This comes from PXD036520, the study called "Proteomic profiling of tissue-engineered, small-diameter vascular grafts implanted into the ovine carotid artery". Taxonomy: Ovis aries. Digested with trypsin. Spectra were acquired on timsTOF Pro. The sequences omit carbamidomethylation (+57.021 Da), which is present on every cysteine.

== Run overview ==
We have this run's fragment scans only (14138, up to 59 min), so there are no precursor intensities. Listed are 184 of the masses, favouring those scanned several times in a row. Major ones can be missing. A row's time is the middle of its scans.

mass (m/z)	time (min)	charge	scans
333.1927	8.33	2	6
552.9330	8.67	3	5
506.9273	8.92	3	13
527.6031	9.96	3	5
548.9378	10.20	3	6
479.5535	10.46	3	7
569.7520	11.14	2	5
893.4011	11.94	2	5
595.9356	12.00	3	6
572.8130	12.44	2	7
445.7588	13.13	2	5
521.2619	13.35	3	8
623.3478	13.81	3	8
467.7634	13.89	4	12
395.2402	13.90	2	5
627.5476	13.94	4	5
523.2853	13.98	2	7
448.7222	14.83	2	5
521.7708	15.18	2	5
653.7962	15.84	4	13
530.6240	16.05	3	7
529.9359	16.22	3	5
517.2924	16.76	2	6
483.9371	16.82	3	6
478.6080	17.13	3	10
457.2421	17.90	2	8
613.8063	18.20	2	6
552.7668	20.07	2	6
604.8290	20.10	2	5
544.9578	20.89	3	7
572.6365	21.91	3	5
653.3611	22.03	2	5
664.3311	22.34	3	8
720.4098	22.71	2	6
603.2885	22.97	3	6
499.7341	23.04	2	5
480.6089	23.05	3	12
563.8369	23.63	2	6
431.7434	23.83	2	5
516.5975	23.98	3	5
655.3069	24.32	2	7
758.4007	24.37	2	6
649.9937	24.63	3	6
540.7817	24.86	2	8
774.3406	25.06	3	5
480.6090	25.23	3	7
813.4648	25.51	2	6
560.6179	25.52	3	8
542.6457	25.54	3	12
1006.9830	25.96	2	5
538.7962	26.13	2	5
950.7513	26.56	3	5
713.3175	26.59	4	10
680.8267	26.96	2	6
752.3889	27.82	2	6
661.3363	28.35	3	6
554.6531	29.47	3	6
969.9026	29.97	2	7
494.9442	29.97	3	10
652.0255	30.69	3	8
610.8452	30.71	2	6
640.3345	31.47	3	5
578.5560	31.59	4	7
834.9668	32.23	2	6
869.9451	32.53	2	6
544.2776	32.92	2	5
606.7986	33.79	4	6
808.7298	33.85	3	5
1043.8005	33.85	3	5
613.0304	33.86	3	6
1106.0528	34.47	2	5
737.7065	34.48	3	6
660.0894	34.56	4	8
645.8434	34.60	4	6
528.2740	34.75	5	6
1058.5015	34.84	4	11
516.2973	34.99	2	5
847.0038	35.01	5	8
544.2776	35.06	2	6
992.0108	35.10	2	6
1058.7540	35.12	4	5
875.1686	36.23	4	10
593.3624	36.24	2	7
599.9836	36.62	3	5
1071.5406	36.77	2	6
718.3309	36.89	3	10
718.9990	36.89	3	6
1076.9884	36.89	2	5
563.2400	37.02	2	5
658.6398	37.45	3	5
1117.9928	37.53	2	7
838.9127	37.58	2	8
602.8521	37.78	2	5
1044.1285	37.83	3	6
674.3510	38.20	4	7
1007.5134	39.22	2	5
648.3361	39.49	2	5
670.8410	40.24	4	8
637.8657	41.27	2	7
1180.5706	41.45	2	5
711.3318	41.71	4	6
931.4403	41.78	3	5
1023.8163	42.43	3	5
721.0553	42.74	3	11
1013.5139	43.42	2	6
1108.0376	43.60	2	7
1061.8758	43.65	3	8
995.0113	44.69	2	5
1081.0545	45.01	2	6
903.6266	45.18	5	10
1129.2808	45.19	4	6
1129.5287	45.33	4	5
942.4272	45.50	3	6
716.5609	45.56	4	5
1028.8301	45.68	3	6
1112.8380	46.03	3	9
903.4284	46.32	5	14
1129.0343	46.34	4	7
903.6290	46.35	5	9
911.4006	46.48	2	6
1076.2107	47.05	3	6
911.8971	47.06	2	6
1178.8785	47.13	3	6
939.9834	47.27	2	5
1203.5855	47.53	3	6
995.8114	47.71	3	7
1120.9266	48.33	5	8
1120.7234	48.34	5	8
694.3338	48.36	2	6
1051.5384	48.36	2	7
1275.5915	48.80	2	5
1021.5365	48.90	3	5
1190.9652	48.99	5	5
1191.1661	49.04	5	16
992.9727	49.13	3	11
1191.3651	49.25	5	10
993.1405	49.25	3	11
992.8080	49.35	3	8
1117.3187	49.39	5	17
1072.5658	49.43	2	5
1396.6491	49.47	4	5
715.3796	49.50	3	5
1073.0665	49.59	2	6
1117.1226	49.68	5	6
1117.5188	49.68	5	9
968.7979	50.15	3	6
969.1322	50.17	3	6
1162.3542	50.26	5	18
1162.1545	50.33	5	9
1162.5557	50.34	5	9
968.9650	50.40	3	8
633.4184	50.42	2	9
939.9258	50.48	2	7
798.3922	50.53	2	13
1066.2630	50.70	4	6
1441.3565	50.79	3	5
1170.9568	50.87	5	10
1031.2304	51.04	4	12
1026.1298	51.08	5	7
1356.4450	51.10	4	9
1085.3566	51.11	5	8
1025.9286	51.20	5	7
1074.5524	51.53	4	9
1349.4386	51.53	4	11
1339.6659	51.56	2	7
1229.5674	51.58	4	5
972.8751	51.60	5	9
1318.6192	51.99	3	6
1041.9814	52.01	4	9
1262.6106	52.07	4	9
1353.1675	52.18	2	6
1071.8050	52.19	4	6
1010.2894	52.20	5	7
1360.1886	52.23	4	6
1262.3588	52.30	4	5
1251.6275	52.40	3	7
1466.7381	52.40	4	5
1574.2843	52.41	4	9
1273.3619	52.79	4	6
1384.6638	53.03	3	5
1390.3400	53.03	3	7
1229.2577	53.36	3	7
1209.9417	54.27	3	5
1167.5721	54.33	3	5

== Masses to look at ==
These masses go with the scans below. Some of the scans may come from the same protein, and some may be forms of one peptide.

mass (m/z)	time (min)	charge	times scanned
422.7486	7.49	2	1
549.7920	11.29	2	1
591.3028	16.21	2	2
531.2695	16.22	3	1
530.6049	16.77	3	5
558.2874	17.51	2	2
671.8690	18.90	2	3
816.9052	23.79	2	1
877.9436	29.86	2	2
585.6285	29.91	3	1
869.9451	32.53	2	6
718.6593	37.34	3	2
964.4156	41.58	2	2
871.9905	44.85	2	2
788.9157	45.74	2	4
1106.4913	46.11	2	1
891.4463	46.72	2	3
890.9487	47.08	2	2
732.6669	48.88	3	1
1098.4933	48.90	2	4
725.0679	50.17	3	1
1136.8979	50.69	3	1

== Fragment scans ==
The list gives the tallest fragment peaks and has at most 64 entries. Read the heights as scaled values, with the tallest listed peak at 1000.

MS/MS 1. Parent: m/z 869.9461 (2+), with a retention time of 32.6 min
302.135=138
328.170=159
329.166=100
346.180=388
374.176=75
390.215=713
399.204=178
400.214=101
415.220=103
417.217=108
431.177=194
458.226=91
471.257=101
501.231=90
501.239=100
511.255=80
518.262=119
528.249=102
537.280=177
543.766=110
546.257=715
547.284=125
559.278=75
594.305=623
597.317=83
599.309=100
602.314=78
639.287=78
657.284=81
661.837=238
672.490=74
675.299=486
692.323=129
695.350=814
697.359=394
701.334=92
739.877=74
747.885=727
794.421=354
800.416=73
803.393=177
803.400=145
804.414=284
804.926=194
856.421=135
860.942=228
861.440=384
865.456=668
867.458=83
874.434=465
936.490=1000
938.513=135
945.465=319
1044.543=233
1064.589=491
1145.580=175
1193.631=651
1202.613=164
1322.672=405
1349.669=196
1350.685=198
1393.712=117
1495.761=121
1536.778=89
First choice: MLTAEEKAAVTGFWGK
Match probability: 99%
From: Hemoglobin subunit beta (HBB, P02075) (or a close relative)
Explained peaks:
302.14 → internal TAE
328.17 → b3-18
346.18 → b3
390.22 → y3
399.20 → b4-18
415.22 → internal LTAE
417.22 → b4
431.18 → internal TAEE
458.23 → internal AEEK
518.26 → a5
528.25 → b5-18
537.28 → y4
546.26 → b5
594.31 → y5
597.32 → y11(2+)
657.28 → b6-18
661.84 → y12(2+)
675.30 → b6
695.35 → y6
697.36 → y13(2+)
747.89 → y14(2+)
794.42 → y7
803.39 → b7
804.41 → y15(2+)
856.42 → b8-18
860.94 → precursor-18(2+)
861.44 → precursor-17(2+)
865.46 → y8
874.43 → b8
936.49 → y9
945.47 → b9
1044.54 → b10
1064.59 → y10
1145.58 → b11
1193.63 → y11
1202.61 → b12
1322.67 → y12
1349.67 → b13
1393.71 → y13

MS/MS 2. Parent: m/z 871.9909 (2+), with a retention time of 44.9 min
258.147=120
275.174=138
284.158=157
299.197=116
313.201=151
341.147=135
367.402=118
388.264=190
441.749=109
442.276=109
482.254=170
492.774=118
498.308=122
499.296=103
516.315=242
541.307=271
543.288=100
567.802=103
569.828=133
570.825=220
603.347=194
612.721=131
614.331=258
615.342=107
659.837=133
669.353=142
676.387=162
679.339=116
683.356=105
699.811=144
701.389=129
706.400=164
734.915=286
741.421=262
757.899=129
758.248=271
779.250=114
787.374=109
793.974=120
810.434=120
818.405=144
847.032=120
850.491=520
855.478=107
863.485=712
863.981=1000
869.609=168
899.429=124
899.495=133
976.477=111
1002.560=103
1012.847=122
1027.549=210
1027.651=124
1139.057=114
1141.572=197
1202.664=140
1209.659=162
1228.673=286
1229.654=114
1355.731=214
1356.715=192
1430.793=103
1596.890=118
First choice: [+43.0058]-IRIDSLSAQLSQLQK
Match probability: 80%
From: Prelamin-A/C (JEQ12_000979, A0A836APU3), if the peptide is right
Explained peaks:
258.15 → y2-17
275.17 → y2
313.20 → b2
492.77 → y9-18(2+)
498.31 → y4-18
499.30 → y4-17
516.32 → y4
541.31 → b4
570.83 → b10(2+)
603.35 → y5
614.33 → b11(2+)
669.35 → b12-18(2+)
734.92 → b13(2+)
741.42 → b6
810.43 → b7-18
863.49 → precursor-17(2+)
863.98 → precursor-17(2+) 13C
899.50 → b8
1002.56 → y9
1027.55 → b9
1202.66 → y11
1209.66 → b11-18
1355.73 → b12
1430.79 → y13
1596.89 → b14

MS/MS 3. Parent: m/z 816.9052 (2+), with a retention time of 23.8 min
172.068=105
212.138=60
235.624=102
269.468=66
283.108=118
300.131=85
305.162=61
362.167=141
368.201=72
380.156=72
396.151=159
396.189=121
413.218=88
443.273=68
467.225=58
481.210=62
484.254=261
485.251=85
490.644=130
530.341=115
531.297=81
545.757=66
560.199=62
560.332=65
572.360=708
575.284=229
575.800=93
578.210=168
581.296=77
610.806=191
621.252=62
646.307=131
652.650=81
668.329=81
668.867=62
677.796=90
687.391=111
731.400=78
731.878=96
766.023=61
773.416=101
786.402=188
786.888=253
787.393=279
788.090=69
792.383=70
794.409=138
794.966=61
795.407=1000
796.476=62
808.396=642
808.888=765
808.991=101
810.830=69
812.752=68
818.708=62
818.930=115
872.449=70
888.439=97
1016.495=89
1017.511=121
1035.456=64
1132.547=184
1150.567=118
First choice: [+43.0058]-QQLAPYSDDLRQR
Match probability: 90%
From: Apolipoprotein A-I (APOA1, P15497, Bos taurus), a common contaminant
Explained peaks:
283.11 → b2-17
300.13 → b2
396.19 → b3-17
413.22 → b3
467.23 → b4-17
484.25 → b4
572.36 → y4
575.28 → y9(2+)
578.21 → internal PYSDD
581.30 → b5
610.81 → y10(2+)
687.39 → y5
808.40 → precursor-17(2+)
1132.55 → y9-17

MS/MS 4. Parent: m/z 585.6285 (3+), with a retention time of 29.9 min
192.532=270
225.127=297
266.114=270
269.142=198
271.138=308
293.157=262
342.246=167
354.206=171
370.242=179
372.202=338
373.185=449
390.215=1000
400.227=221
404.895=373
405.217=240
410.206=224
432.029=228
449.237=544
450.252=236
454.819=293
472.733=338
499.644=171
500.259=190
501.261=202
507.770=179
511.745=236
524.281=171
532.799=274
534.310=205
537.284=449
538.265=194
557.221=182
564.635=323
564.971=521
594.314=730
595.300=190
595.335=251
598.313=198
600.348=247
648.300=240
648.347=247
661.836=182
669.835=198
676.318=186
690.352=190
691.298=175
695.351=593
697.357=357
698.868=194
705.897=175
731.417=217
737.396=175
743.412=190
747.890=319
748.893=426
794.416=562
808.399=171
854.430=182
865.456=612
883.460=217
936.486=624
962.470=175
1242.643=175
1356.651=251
Against scan 1, this peptide measures about 15.99 Da heavier. Recurring here: that scan's y5, y6, y7, y8, y9, y12(2+), y13(2+) and y14(2+). Shifted by that mass: scan 1's b6 to 691.30.
First choice: M[+15.9949]LTAEEKAAVTGFWGK
Match probability: 99%
From: Hemoglobin subunit beta (HBB, P02075) (or a close relative)
Explained peaks:
269.14 → y4(2+)
370.24 → internal KAAV
372.20 → y3-18
373.19 → y3-17
390.22 → y3
405.22 → internal VTGF
410.21 → b7(2+)
524.28 → y10-17(2+)
532.80 → y10(2+)
537.28 → y4
594.31 → y5
661.84 → y12(2+)
691.30 → b6
695.35 → y6
697.36 → y13(2+)
747.89 → y14(2+)
794.42 → y7
865.46 → y8
936.49 → y9

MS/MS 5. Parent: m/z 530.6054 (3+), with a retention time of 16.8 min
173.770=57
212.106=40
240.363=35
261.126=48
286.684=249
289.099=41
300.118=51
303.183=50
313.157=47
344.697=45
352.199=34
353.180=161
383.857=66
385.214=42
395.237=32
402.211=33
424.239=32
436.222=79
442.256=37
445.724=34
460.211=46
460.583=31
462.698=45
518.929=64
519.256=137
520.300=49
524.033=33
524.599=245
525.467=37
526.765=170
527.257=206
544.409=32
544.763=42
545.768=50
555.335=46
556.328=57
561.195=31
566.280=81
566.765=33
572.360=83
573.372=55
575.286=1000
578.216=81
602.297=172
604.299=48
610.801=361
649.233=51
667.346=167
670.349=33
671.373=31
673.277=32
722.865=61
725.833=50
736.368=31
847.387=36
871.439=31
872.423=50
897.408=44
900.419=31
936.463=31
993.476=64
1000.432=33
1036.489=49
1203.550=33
Against scan 3, the neutral mass is about 43.00 Da lighter. Shared peaks include that scan's y4, y9(2+) and y10(2+).
First choice: QQLAPYSDDLRQR
Match probability: 99%
From: Apolipoprotein A-I (APOA1, P15497, Bos taurus), a common contaminant
Explained peaks:
286.68 → y4(2+)
303.18 → y2
352.20 → b3-18
353.18 → b3-17
436.22 → y7-18(2+)
442.26 → y3-17
524.60 → precursor-18(3+)
526.77 → y8(2+)
555.34 → y4-17
566.28 → y9-18(2+)
566.77 → y9-17(2+)
572.36 → y4
575.29 → y9(2+)
602.30 → y10-17(2+)
610.80 → y10(2+)
667.35 → y11(2+)
722.87 → y12-17(2+)
871.44 → y7-18
872.42 → y7-17
1000.43 → b9-18

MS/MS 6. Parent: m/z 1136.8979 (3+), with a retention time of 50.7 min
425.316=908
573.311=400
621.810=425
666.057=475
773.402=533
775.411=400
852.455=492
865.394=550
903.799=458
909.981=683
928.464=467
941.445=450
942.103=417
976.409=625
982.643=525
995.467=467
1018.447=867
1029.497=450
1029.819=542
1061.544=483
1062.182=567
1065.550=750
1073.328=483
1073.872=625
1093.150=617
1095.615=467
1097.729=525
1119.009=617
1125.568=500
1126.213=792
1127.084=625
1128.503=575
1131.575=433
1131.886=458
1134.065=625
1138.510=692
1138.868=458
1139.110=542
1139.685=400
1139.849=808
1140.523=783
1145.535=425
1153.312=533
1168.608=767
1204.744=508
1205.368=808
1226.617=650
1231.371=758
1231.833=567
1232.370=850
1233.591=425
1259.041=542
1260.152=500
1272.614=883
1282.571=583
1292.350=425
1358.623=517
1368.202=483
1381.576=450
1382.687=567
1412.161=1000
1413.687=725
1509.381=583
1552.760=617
First choice: LLVVYPWTQRFFEHFGDLSNADAVMNNPK
Match probability: 60%
From: Hemoglobin subunit beta (HBB, P02075) (or a close relative), if the peptide is right
Explained peaks:
425.32 → b4
773.40 → y7
865.39 → y16(2+)
941.45 → y9-18
1168.61 → b19(2+)

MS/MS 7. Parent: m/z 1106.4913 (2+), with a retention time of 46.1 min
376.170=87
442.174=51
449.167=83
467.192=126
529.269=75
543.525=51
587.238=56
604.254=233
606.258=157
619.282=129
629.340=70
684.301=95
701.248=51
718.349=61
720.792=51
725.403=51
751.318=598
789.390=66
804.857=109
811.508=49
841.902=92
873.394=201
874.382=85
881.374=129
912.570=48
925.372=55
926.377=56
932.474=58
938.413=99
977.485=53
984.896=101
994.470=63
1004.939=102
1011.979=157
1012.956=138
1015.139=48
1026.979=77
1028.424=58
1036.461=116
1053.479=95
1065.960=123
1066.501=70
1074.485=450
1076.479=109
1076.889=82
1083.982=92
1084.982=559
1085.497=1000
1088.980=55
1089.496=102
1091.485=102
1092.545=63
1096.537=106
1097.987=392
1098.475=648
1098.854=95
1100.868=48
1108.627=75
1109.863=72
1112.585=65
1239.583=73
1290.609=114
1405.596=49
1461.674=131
First choice: [+43.0058]-FFEHFGDLSNADAVM[+15.9949]NNPK
Match probability: 70%
Alternative assignments: [+43.0058]-FFEHFGDLSNADAVMNNP[+15.9949]K - 15%
From: Hemoglobin subunit beta (HBB, P02075) (or a close relative)
Explained peaks, taking the likeliest candidate:
467.19 → b3
604.25 → b4
619.28 → y5
718.35 → y6
751.32 → b5
789.39 → y7
804.86 → y15(2+)
873.39 → y16(2+)
984.90 → b17(2+)
1036.46 → b8
1074.49 → precursor-64(2+)
1089.50 → y10
1097.99 → precursor-17(2+)
1405.60 → b12-18
1461.67 → y14

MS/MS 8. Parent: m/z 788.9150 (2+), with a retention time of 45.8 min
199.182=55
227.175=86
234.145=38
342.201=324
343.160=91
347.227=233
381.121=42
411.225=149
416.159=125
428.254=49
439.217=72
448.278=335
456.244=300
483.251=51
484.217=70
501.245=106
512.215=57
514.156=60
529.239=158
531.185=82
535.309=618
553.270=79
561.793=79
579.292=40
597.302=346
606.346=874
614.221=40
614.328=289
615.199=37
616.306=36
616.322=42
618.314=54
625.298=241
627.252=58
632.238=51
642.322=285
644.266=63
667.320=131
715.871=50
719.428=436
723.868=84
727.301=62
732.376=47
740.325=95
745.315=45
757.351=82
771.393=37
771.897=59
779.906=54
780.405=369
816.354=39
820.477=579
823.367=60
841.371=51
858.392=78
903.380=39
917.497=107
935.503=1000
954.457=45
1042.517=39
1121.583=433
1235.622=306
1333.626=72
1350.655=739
First choice: LLDNWDTLASTLSK
Match probability: 99%
From: Apolipoprotein A-I (APOA1, P15497, Bos taurus), a common contaminant
Explained peaks:
199.18 → a2
227.18 → b2
234.15 → y2
342.20 → b3
343.16 → internal LDN
347.23 → y3
416.16 → internal DNW
439.22 → b4-17
448.28 → y4
456.24 → b4
529.24 → internal LDNW
531.19 → internal DNWD
535.31 → y5
606.35 → y6
614.33 → a5
618.31 → y11(2+)
625.30 → b5-17
642.32 → b5
667.32 → y12-17(2+)
719.43 → y7
723.87 → y13-17(2+)
732.38 → y13(2+)
740.33 → b6-17
757.35 → b6
779.91 → precursor-18(2+)
780.41 → precursor-17(2+)
820.48 → y8
841.37 → b7-17
858.39 → b7
917.50 → y9-18
935.50 → y9
954.46 → b8-17
1042.52 → b9
1121.58 → y10
1235.62 → y11
1333.63 → y12-17
1350.66 → y12

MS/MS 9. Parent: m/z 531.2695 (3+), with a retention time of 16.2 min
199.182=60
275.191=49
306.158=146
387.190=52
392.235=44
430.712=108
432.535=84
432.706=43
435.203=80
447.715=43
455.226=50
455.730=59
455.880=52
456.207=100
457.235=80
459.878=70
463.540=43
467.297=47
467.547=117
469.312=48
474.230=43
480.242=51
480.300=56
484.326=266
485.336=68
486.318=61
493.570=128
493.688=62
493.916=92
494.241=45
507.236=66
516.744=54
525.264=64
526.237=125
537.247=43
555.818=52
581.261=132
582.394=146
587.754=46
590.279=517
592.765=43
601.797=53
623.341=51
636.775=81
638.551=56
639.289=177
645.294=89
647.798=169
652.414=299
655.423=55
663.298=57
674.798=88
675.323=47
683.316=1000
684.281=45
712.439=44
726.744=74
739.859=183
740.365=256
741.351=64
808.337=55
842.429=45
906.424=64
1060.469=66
First choice: LLADKEREMAEMR
Match probability: 99%
From: Prelamin-A/C (JEQ12_000979, A0A836APU3)
Explained peaks:
199.18 → a2
306.16 → y2
435.20 → y3
455.88 → y11(3+)
525.26 → precursor-18(3+)
526.24 → y8(2+)
590.28 → y9(2+)
639.29 → y10-17(2+)
647.80 → y10(2+)
674.80 → y11-17(2+)
683.32 → y11(2+)
739.86 → y12(2+)
740.37 → y12(2+) 13C

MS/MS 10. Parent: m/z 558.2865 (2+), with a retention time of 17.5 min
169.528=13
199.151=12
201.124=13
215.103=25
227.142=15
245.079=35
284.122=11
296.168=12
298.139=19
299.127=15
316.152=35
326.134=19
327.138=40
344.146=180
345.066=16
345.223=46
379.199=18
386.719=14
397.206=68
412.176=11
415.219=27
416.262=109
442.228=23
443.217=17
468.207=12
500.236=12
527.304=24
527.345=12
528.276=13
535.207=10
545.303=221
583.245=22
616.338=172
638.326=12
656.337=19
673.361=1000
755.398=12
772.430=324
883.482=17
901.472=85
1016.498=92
First choice: VDEVGAEALGR
Match probability: 99%
From: Hemoglobin subunit beta (HBB, P02075) (or a close relative)
Explained peaks:
215.10 → b2
245.08 → internal DE
316.15 → a3
326.13 → b3-18
344.15 → b3
345.22 → y3
386.72 → y8(2+)
415.22 → a4
416.26 → y4
443.22 → b4
500.24 → b5
528.28 → y5-17
545.30 → y5
616.34 → y6
656.34 → y7-17
673.36 → y7
755.40 → y8-17
772.43 → y8
901.47 → y9
1016.50 → y10

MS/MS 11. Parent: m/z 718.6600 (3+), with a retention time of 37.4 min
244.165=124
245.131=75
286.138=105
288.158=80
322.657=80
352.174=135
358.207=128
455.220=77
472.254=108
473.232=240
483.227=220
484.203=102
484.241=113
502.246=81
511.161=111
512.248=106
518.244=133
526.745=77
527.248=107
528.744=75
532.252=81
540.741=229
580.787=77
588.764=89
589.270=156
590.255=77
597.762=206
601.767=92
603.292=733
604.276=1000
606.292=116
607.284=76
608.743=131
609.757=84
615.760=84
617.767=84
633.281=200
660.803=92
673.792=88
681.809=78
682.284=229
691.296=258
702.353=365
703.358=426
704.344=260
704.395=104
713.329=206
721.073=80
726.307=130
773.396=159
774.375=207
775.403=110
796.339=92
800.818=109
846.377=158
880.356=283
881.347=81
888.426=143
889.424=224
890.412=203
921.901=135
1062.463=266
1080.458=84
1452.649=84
First choice: FFEHFGDLSNADAVMNNPK at M+1
Match probability: 90%
From: Hemoglobin subunit beta (HBB, P02075) (or a close relative)
Explained peaks:
244.17 → y2
286.14 → internal GDL
358.21 → y3
455.22 → y4-17
472.25 → y4
528.74 → y10-17(2+)
540.74 → b9(2+)
588.76 → b10-18(2+)
589.27 → b10-18(2+) 13C
597.76 → b10(2+)
603.29 → y5
633.28 → b11(2+)
682.28 → b12-17(2+)
702.35 → y6
703.36 → y6 13C
726.31 → b13(2+)
773.40 → y7
880.36 → b7
888.43 → y8
889.42 → y8 13C
1062.46 → b9-18
1080.46 → b9

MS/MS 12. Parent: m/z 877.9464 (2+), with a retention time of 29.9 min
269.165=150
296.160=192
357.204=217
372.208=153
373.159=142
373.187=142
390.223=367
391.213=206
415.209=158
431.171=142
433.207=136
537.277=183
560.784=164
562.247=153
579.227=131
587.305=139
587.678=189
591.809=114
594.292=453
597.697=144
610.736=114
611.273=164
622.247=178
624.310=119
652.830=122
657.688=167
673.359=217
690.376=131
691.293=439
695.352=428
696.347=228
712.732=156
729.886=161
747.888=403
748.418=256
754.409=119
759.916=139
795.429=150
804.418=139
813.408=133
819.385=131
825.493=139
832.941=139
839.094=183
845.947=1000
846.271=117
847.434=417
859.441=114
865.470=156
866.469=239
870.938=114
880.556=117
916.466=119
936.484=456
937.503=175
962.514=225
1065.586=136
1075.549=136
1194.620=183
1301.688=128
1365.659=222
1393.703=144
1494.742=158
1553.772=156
Same neutral mass as scan 4, in a different charge state and at about the same time. The peaks in common include scan 4's b6, y4, y6, y9 and y14(2+).
First choice: M[+15.9949]LTAEEKAAVTGFWGK
Match probability: 99%
From: Hemoglobin subunit beta (HBB, P02075) (or a close relative)
Explained peaks:
373.19 → y3-17
431.17 → internal TAEE
433.21 → b4
537.28 → y4
562.25 → b5
594.29 → y5
652.83 → y12-18(2+)
691.29 → b6
695.35 → y6
747.89 → y14(2+)
804.42 → y15(2+)
819.39 → b7
847.43 → y8-18
936.48 → y9
1365.66 → b13
1393.70 → y13
1494.74 → y14

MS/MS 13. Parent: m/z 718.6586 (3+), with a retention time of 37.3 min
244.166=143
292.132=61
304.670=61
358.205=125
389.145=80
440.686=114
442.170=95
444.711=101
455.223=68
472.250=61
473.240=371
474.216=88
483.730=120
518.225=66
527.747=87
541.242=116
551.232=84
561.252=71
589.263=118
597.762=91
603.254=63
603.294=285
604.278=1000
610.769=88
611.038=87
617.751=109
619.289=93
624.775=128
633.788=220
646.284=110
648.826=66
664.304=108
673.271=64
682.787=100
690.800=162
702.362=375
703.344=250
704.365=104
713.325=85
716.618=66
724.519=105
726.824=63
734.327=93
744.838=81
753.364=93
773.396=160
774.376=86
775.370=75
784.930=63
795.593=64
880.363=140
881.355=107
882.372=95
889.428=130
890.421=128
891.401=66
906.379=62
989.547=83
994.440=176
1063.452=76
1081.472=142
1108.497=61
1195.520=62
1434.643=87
First choice: no peptide assigned

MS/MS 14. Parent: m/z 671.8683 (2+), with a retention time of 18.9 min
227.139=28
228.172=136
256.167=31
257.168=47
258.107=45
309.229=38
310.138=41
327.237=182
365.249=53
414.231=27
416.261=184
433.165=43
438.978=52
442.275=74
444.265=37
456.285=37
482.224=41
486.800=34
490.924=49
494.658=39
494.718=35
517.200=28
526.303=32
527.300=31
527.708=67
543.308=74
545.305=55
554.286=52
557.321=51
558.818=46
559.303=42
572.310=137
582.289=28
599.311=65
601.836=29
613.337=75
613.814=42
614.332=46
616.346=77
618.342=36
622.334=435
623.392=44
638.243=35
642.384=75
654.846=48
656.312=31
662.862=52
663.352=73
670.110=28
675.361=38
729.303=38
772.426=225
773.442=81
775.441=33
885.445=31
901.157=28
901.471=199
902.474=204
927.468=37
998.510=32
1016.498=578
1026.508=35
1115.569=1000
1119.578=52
Against scan 10, the neutral mass is about 227.16 Da heavier. Recurring here: that scan's y4, y5, y6, y8, y9 and y10. Shifted by that mass: scan 10's b2 to 442.28 (b4 here).
First choice: VKVDEVGAEALGR
Match probability: 99%
From: Hemoglobin subunit beta (HBB, P02075) (or a close relative)
Explained peaks:
228.17 → b2
258.11 → internal GAE
309.23 → b3-18
327.24 → b3
416.26 → y4
442.28 → b4
527.30 → y5-18
545.31 → y5
554.29 → b5-17
599.31 → y6-17
613.34 → y12-18(2+)
613.81 → y12-17(2+)
616.35 → y6
622.33 → y12(2+)
662.86 → precursor-18(2+)
663.35 → precursor-17(2+)
772.43 → y8
901.47 → y9
902.47 → y9 13C
927.47 → b9
998.51 → b10
1016.50 → y10
1115.57 → y11

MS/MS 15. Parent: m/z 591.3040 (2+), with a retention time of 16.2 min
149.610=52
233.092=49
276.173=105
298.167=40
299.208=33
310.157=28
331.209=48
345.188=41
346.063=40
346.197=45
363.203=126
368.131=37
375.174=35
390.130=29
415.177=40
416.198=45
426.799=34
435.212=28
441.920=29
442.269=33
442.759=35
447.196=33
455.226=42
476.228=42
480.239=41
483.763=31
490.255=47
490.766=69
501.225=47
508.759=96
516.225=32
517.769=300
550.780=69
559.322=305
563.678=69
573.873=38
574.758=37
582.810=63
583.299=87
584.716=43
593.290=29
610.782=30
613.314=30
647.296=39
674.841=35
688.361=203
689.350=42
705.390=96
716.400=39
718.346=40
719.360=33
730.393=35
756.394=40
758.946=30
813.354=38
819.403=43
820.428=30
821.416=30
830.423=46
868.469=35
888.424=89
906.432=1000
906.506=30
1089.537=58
First choice: FKSMEEVVGR
Match probability: 99%
From: Aldehyde dehydrogenase 2 family member (ALDH2, A0AC11D0X2)
Explained peaks:
276.17 → b2
331.21 → y3
345.19 → b3-18
363.20 → b3
476.23 → b4-18
508.76 → y9-18(2+)
517.77 → y9(2+)
559.32 → y5
688.36 → y6
819.40 → y7
888.42 → y8-18
906.43 → y8

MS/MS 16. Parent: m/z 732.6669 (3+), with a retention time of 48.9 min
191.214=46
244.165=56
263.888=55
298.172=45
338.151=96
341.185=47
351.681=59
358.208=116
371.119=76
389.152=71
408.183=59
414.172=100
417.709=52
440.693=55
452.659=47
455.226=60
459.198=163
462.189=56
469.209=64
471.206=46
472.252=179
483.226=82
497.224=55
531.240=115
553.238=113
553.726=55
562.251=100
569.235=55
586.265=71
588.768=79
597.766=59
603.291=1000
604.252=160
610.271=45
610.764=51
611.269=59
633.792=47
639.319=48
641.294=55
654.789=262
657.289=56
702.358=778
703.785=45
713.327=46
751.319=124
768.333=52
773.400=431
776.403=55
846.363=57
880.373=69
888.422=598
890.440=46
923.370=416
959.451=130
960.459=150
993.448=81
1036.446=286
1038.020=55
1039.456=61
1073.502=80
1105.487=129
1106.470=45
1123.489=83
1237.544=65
First choice: [+43.0058]-FFEHFGDLSNADAVMNNPK
Match probability: 65%
From: Hemoglobin subunit beta (HBB, P02075) (or a close relative), if the peptide is right
Explained peaks:
244.17 → y2
338.15 → b2
341.19 → y3-17
351.68 → y6(2+)
358.21 → y3
455.23 → y4-17
459.20 → internal VMNN
462.19 → b7(2+)
472.25 → y4
553.24 → b9-18(2+)
562.25 → b9(2+)
586.27 → y5-17
603.29 → y5
604.25 → b4
610.27 → b10-18(2+)
610.76 → b10-17(2+)
611.27 → b10-17(2+) 13C
654.79 → b11(2+)
702.36 → y6
703.79 → b12-17(2+)
751.32 → b5
773.40 → y7
888.42 → y8
923.37 → b7
959.45 → y9
960.46 → y9 13C
1036.45 → b8
1073.50 → y10
1105.49 → b9-18
1123.49 → b9
1237.54 → b10

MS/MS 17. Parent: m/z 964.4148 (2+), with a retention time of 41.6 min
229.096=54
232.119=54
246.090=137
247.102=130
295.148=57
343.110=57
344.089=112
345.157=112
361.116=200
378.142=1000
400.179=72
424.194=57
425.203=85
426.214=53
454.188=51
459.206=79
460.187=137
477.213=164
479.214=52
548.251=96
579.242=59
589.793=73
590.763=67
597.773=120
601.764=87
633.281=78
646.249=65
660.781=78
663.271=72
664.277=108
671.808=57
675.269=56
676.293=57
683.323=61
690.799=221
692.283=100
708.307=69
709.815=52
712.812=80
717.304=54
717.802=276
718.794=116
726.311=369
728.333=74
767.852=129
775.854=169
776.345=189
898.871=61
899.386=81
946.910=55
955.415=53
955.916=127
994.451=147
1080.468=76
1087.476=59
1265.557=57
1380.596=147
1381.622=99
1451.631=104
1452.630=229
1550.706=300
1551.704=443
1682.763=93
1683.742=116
First choice: FFEHFGDLSNADAVMNN
Match probability: 99%
From: Hemoglobin subunit beta (HBB, P02075) (or a close relative)
Explained peaks:
246.09 → internal MN
247.10 → y2
295.15 → b2
345.16 → internal VMN
361.12 → y3-17
378.14 → y3
424.19 → b3
459.21 → y4-18
460.19 → y4-17
477.21 → y4
548.25 → y5
597.77 → b10(2+)
633.28 → b11(2+)
646.25 → y6-17
663.27 → y6
690.80 → b12(2+)
708.31 → b5
717.30 → b13-18(2+)
717.80 → b13-17(2+)
726.31 → b13(2+)
775.85 → b14(2+)
955.42 → precursor-18(2+)
955.92 → precursor-17(2+)
1080.47 → b9
1265.56 → b11
1380.60 → b12
1451.63 → b13
1550.71 → b14
1551.70 → b14 13C

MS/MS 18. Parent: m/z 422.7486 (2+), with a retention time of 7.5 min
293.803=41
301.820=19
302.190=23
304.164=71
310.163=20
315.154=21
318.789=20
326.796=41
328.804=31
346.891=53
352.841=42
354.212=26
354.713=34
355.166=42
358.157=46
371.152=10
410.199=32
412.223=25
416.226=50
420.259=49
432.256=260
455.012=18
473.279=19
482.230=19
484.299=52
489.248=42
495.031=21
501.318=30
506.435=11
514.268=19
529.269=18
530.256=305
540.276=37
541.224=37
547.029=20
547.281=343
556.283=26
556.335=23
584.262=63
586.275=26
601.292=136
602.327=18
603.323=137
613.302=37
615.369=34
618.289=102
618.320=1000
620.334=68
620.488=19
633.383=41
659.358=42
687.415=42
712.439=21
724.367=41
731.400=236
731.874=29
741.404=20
First choice: LLADKER
Match probability: 99%
From: Prelamin-A/C (JEQ12_000979, A0A836APU3)
Explained peaks:
304.16 → y2
432.26 → y3
529.27 → y4-18
530.26 → y4-17
547.28 → y4
601.29 → y5-17
618.32 → y5
731.40 → y6

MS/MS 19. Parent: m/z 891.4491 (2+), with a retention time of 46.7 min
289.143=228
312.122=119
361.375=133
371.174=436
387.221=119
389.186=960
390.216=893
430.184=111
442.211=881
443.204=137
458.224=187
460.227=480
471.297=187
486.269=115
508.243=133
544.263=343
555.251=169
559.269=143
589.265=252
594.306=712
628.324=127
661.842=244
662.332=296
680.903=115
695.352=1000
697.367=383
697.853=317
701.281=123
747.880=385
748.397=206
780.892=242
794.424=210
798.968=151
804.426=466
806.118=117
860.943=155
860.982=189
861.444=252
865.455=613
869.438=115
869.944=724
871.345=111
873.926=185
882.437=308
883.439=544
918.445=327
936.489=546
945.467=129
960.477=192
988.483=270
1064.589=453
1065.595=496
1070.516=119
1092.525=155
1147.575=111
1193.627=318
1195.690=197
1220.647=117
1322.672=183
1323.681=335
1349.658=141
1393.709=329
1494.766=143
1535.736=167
Compared with scan 1, this peptide measures about 43.01 Da heavier. Shared peaks include scan 1's y10, y11, y12, y12(2+), y13, y13(2+), y14(2+) and y15(2+). Moved by the same mass: that scan's b3 to 389.19, b4 to 460.23, b5 to 589.27, b9 to 988.48.
First choice: [+43.0058]-MLTAEEKAAVTGFWGK
Match probability: 90%
From: Hemoglobin subunit beta (HBB, P02075) (or a close relative)
Explained peaks:
371.17 → b3-18
389.19 → b3
390.22 → y3
442.21 → b4-18
458.22 → internal AEEK
460.23 → b4
589.27 → b5
594.31 → y5
661.84 → y12(2+)
695.35 → y6
697.37 → y13(2+)
747.88 → y14(2+)
780.89 → b14-18(2+)
794.42 → y7
804.43 → y15(2+)
865.46 → y8
882.44 → precursor-18(2+)
936.49 → y9
960.48 → a9
988.48 → b9
1064.59 → y10
1065.60 → y10 13C
1070.52 → b10-17
1193.63 → y11
1322.67 → y12
1393.71 → y13
1494.77 → y14

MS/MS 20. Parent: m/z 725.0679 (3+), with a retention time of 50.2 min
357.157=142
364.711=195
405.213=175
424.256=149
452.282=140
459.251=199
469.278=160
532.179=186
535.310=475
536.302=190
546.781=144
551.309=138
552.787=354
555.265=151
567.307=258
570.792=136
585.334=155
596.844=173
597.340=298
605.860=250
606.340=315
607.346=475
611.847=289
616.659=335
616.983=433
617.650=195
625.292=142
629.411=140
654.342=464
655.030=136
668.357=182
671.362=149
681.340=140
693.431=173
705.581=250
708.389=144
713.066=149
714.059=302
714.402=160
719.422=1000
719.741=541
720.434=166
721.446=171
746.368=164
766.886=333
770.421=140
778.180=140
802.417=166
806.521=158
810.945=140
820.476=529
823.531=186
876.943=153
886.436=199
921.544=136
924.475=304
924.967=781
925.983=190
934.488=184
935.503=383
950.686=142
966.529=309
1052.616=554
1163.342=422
Relative to scan 8, this peptide measures about 596.37 Da heavier. The peaks in common include that scan's y5, y6, y7, y8 and y9. Shifted by that mass: that scan's b2 to 823.53 (b7 here), b4 to 1052.62 (b9 here).
First choice: QLNLKLLDNWDTLASTLSK
Match probability: 99%
From: Apolipoprotein A-I (APOA1, P15497, Bos taurus), a common contaminant
Explained peaks:
459.25 → y9-18(2+)
469.28 → b4
535.31 → y5
552.79 → y10-17(2+)
606.34 → y6
668.36 → b11-18(2+)
693.43 → b6-17
719.42 → y7
806.52 → b7-17
810.95 → b14-18(2+)
820.48 → y8
823.53 → b7
921.54 → b8-17
935.50 → y9
966.53 → y17(2+)
1052.62 → b9

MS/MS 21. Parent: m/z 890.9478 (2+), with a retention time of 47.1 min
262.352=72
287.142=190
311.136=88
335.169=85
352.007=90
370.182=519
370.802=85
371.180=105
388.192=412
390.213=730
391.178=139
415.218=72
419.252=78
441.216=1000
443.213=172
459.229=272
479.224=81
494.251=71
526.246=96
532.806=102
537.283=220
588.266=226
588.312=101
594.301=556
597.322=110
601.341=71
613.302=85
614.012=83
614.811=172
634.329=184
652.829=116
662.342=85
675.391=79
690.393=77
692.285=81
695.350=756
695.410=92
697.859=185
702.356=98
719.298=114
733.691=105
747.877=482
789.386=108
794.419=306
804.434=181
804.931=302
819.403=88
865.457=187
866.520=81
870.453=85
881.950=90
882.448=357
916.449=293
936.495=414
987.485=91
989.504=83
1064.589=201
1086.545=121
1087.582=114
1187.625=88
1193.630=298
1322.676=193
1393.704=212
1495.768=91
Against scan 1, this peptide measures about 42.00 Da heavier. Recurring here: that scan's y8, y9, y10, y11, y11(2+), y12, y13 and y14(2+). Shifted by that mass: that scan's b3 to 388.19, b4 to 459.23, b5 to 588.27, b8 to 916.45, b9 to 987.49.
First choice: [+42.0106]-MLTAEEKAAVTGFWGK
Match probability: 99%
From: Hemoglobin subunit beta (HBB, P02075) (or a close relative)
Explained peaks:
287.14 → b2
370.18 → b3-18
388.19 → b3
390.21 → y3
391.18 → internal GFW
415.22 → internal LTAE
441.22 → b4-18
459.23 → b4
494.25 → b9(2+)
532.81 → y10(2+)
537.28 → y4
588.27 → b5
588.31 → y11-18(2+)
594.30 → y5
597.32 → y11(2+)
652.83 → y12-18(2+)
695.35 → y6
747.88 → y14(2+)
789.39 → b14(2+)
794.42 → y7
804.43 → y15(2+)
804.93 → y15(2+) 13C
865.46 → y8
881.95 → precursor-18(2+)
882.45 → precursor-17(2+)
916.45 → b8
936.50 → y9
987.49 → b9
1064.59 → y10
1086.55 → b10
1193.63 → y11
1322.68 → y12
1393.70 → y13

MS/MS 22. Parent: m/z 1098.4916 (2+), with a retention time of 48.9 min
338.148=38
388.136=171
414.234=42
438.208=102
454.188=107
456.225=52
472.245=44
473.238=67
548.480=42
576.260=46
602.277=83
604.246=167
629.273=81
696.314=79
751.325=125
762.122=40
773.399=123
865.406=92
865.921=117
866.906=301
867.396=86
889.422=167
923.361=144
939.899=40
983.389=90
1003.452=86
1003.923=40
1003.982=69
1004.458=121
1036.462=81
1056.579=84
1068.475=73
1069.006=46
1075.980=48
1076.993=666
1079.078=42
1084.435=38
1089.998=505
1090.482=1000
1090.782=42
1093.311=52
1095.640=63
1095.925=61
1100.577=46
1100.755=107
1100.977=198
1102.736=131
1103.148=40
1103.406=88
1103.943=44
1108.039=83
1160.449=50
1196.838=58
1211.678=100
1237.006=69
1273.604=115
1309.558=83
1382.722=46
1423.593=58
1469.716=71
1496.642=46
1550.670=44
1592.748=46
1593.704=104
First choice: [+43.0058]-FFEHFGDLSNADAVMNNPK
Match probability: 80%
From: Hemoglobin subunit beta (HBB, P02075) (or a close relative), if the peptide is right
Explained peaks:
338.15 → b2
472.25 → y4
576.26 → a4
604.25 → b4
751.33 → b5
773.40 → y7
865.41 → y16(2+)
923.36 → b7
1003.45 → y18(2+)
1036.46 → b8
1090.00 → precursor-17(2+)
1273.60 → y12
1423.59 → b12
1592.75 → y15
1593.70 → b14

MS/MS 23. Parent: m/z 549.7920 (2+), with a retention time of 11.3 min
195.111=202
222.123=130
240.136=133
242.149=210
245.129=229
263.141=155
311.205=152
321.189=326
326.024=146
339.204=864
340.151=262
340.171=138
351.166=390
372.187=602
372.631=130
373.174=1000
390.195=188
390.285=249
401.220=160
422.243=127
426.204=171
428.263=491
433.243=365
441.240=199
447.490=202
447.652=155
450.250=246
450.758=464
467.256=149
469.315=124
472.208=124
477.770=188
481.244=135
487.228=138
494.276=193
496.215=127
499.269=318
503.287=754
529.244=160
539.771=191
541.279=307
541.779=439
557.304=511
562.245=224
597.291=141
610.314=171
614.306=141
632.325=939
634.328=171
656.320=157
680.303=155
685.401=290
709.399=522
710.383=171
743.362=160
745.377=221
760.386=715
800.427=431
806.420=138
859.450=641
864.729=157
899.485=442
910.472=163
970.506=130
First choice: [-17.0265]-QKVQELQDK
Match probability: 99%
From: Apolipoprotein A-I (APOA1, P15497, Bos taurus), a common contaminant
Explained peaks:
222.12 → b2-18
240.14 → b2
242.15 → internal LQ
311.21 → a3
321.19 → b3-18
339.20 → b3
372.19 → y3-18
373.17 → y3-17
390.20 → y3
467.26 → b4
494.28 → y8(2+)
503.29 → y4
541.28 → precursor-17(2+)
614.31 → y5-18
632.33 → y5
709.40 → b6
743.36 → y6-17
760.39 → y6
859.45 → y7
970.51 → y8-17

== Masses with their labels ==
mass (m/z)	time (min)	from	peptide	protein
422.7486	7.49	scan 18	LLADKER	Prelamin-A/C (A0A836APU3)
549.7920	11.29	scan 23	[-17.0265]-QKVQELQDK	APOA1 of Bos taurus, a contaminant
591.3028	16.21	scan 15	FKSMEEVVGR	ALDH2
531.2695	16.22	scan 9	LLADKEREMAEMR	Prelamin-A/C (A0A836APU3)
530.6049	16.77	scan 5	QQLAPYSDDLRQR	APOA1 of Bos taurus, a contaminant
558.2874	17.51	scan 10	VDEVGAEALGR	HBB (or a close relative)
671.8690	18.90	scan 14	VKVDEVGAEALGR	HBB (or a close relative)
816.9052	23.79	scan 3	[+43.0058]-QQLAPYSDDLRQR	APOA1 of Bos taurus, a contaminant
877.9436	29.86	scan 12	M[+15.9949]LTAEEKAAVTGFWGK	HBB (or a close relative)
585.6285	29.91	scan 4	M[+15.9949]LTAEEKAAVTGFWGK	HBB (or a close relative)
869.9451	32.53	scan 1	MLTAEEKAAVTGFWGK	HBB (or a close relative)
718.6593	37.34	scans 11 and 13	FFEHFGDLSNADAVMNNPK at M+1	HBB (or a close relative)
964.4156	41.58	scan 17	FFEHFGDLSNADAVMNN	HBB (or a close relative)
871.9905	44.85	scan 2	[+43.0058]-IRIDSLSAQLSQLQK (uncertain)	Prelamin-A/C (A0A836APU3), if the peptide is right
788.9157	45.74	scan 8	LLDNWDTLASTLSK	APOA1 of Bos taurus, a contaminant
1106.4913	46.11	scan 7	[+43.0058]-FFEHFGDLSNADAVM[+15.9949]NNPK (site uncertain)	HBB (or a close relative)
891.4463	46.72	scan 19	[+43.0058]-MLTAEEKAAVTGFWGK	HBB (or a close relative)
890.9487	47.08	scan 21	[+42.0106]-MLTAEEKAAVTGFWGK	HBB (or a close relative)
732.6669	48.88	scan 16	[+43.0058]-FFEHFGDLSNADAVMNNPK (uncertain)	HBB (or a close relative), if the peptide is right
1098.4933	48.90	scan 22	[+43.0058]-FFEHFGDLSNADAVMNNPK (uncertain)	HBB (or a close relative), if the peptide is right
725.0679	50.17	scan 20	QLNLKLLDNWDTLASTLSK	APOA1 of Bos taurus, a contaminant
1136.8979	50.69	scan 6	LLVVYPWTQRFFEHFGDLSNADAVMNNPK (uncertain)	HBB (or a close relative), if the peptide is right

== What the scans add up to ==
- Scans 1, 4, 7, 10, 11, 12, 14, 17, 19 and 21: 5 peptides of Hemoglobin subunit beta (HBB, P02075). These scans cover residues 1-29 and 40-58 of its 145 residues. 2 of the peptides could also come from a close relative. Scans 6, 16 and 22 may belong here too.
- Scans 3, 5, 8, 20 and 23: 4 peptides of Apolipoprotein A-I (APOA1, P15497, Bos taurus), a common contaminant. These scans cover residues 64-82, 155-163 and 184-196 of its 265 residues.
- Scans 9 and 18: 2 peptides of Prelamin-A/C (JEQ12_000979, A0A836APU3). These scans cover residues 337-349 of its 1496 residues. Scan 2 may belong here too.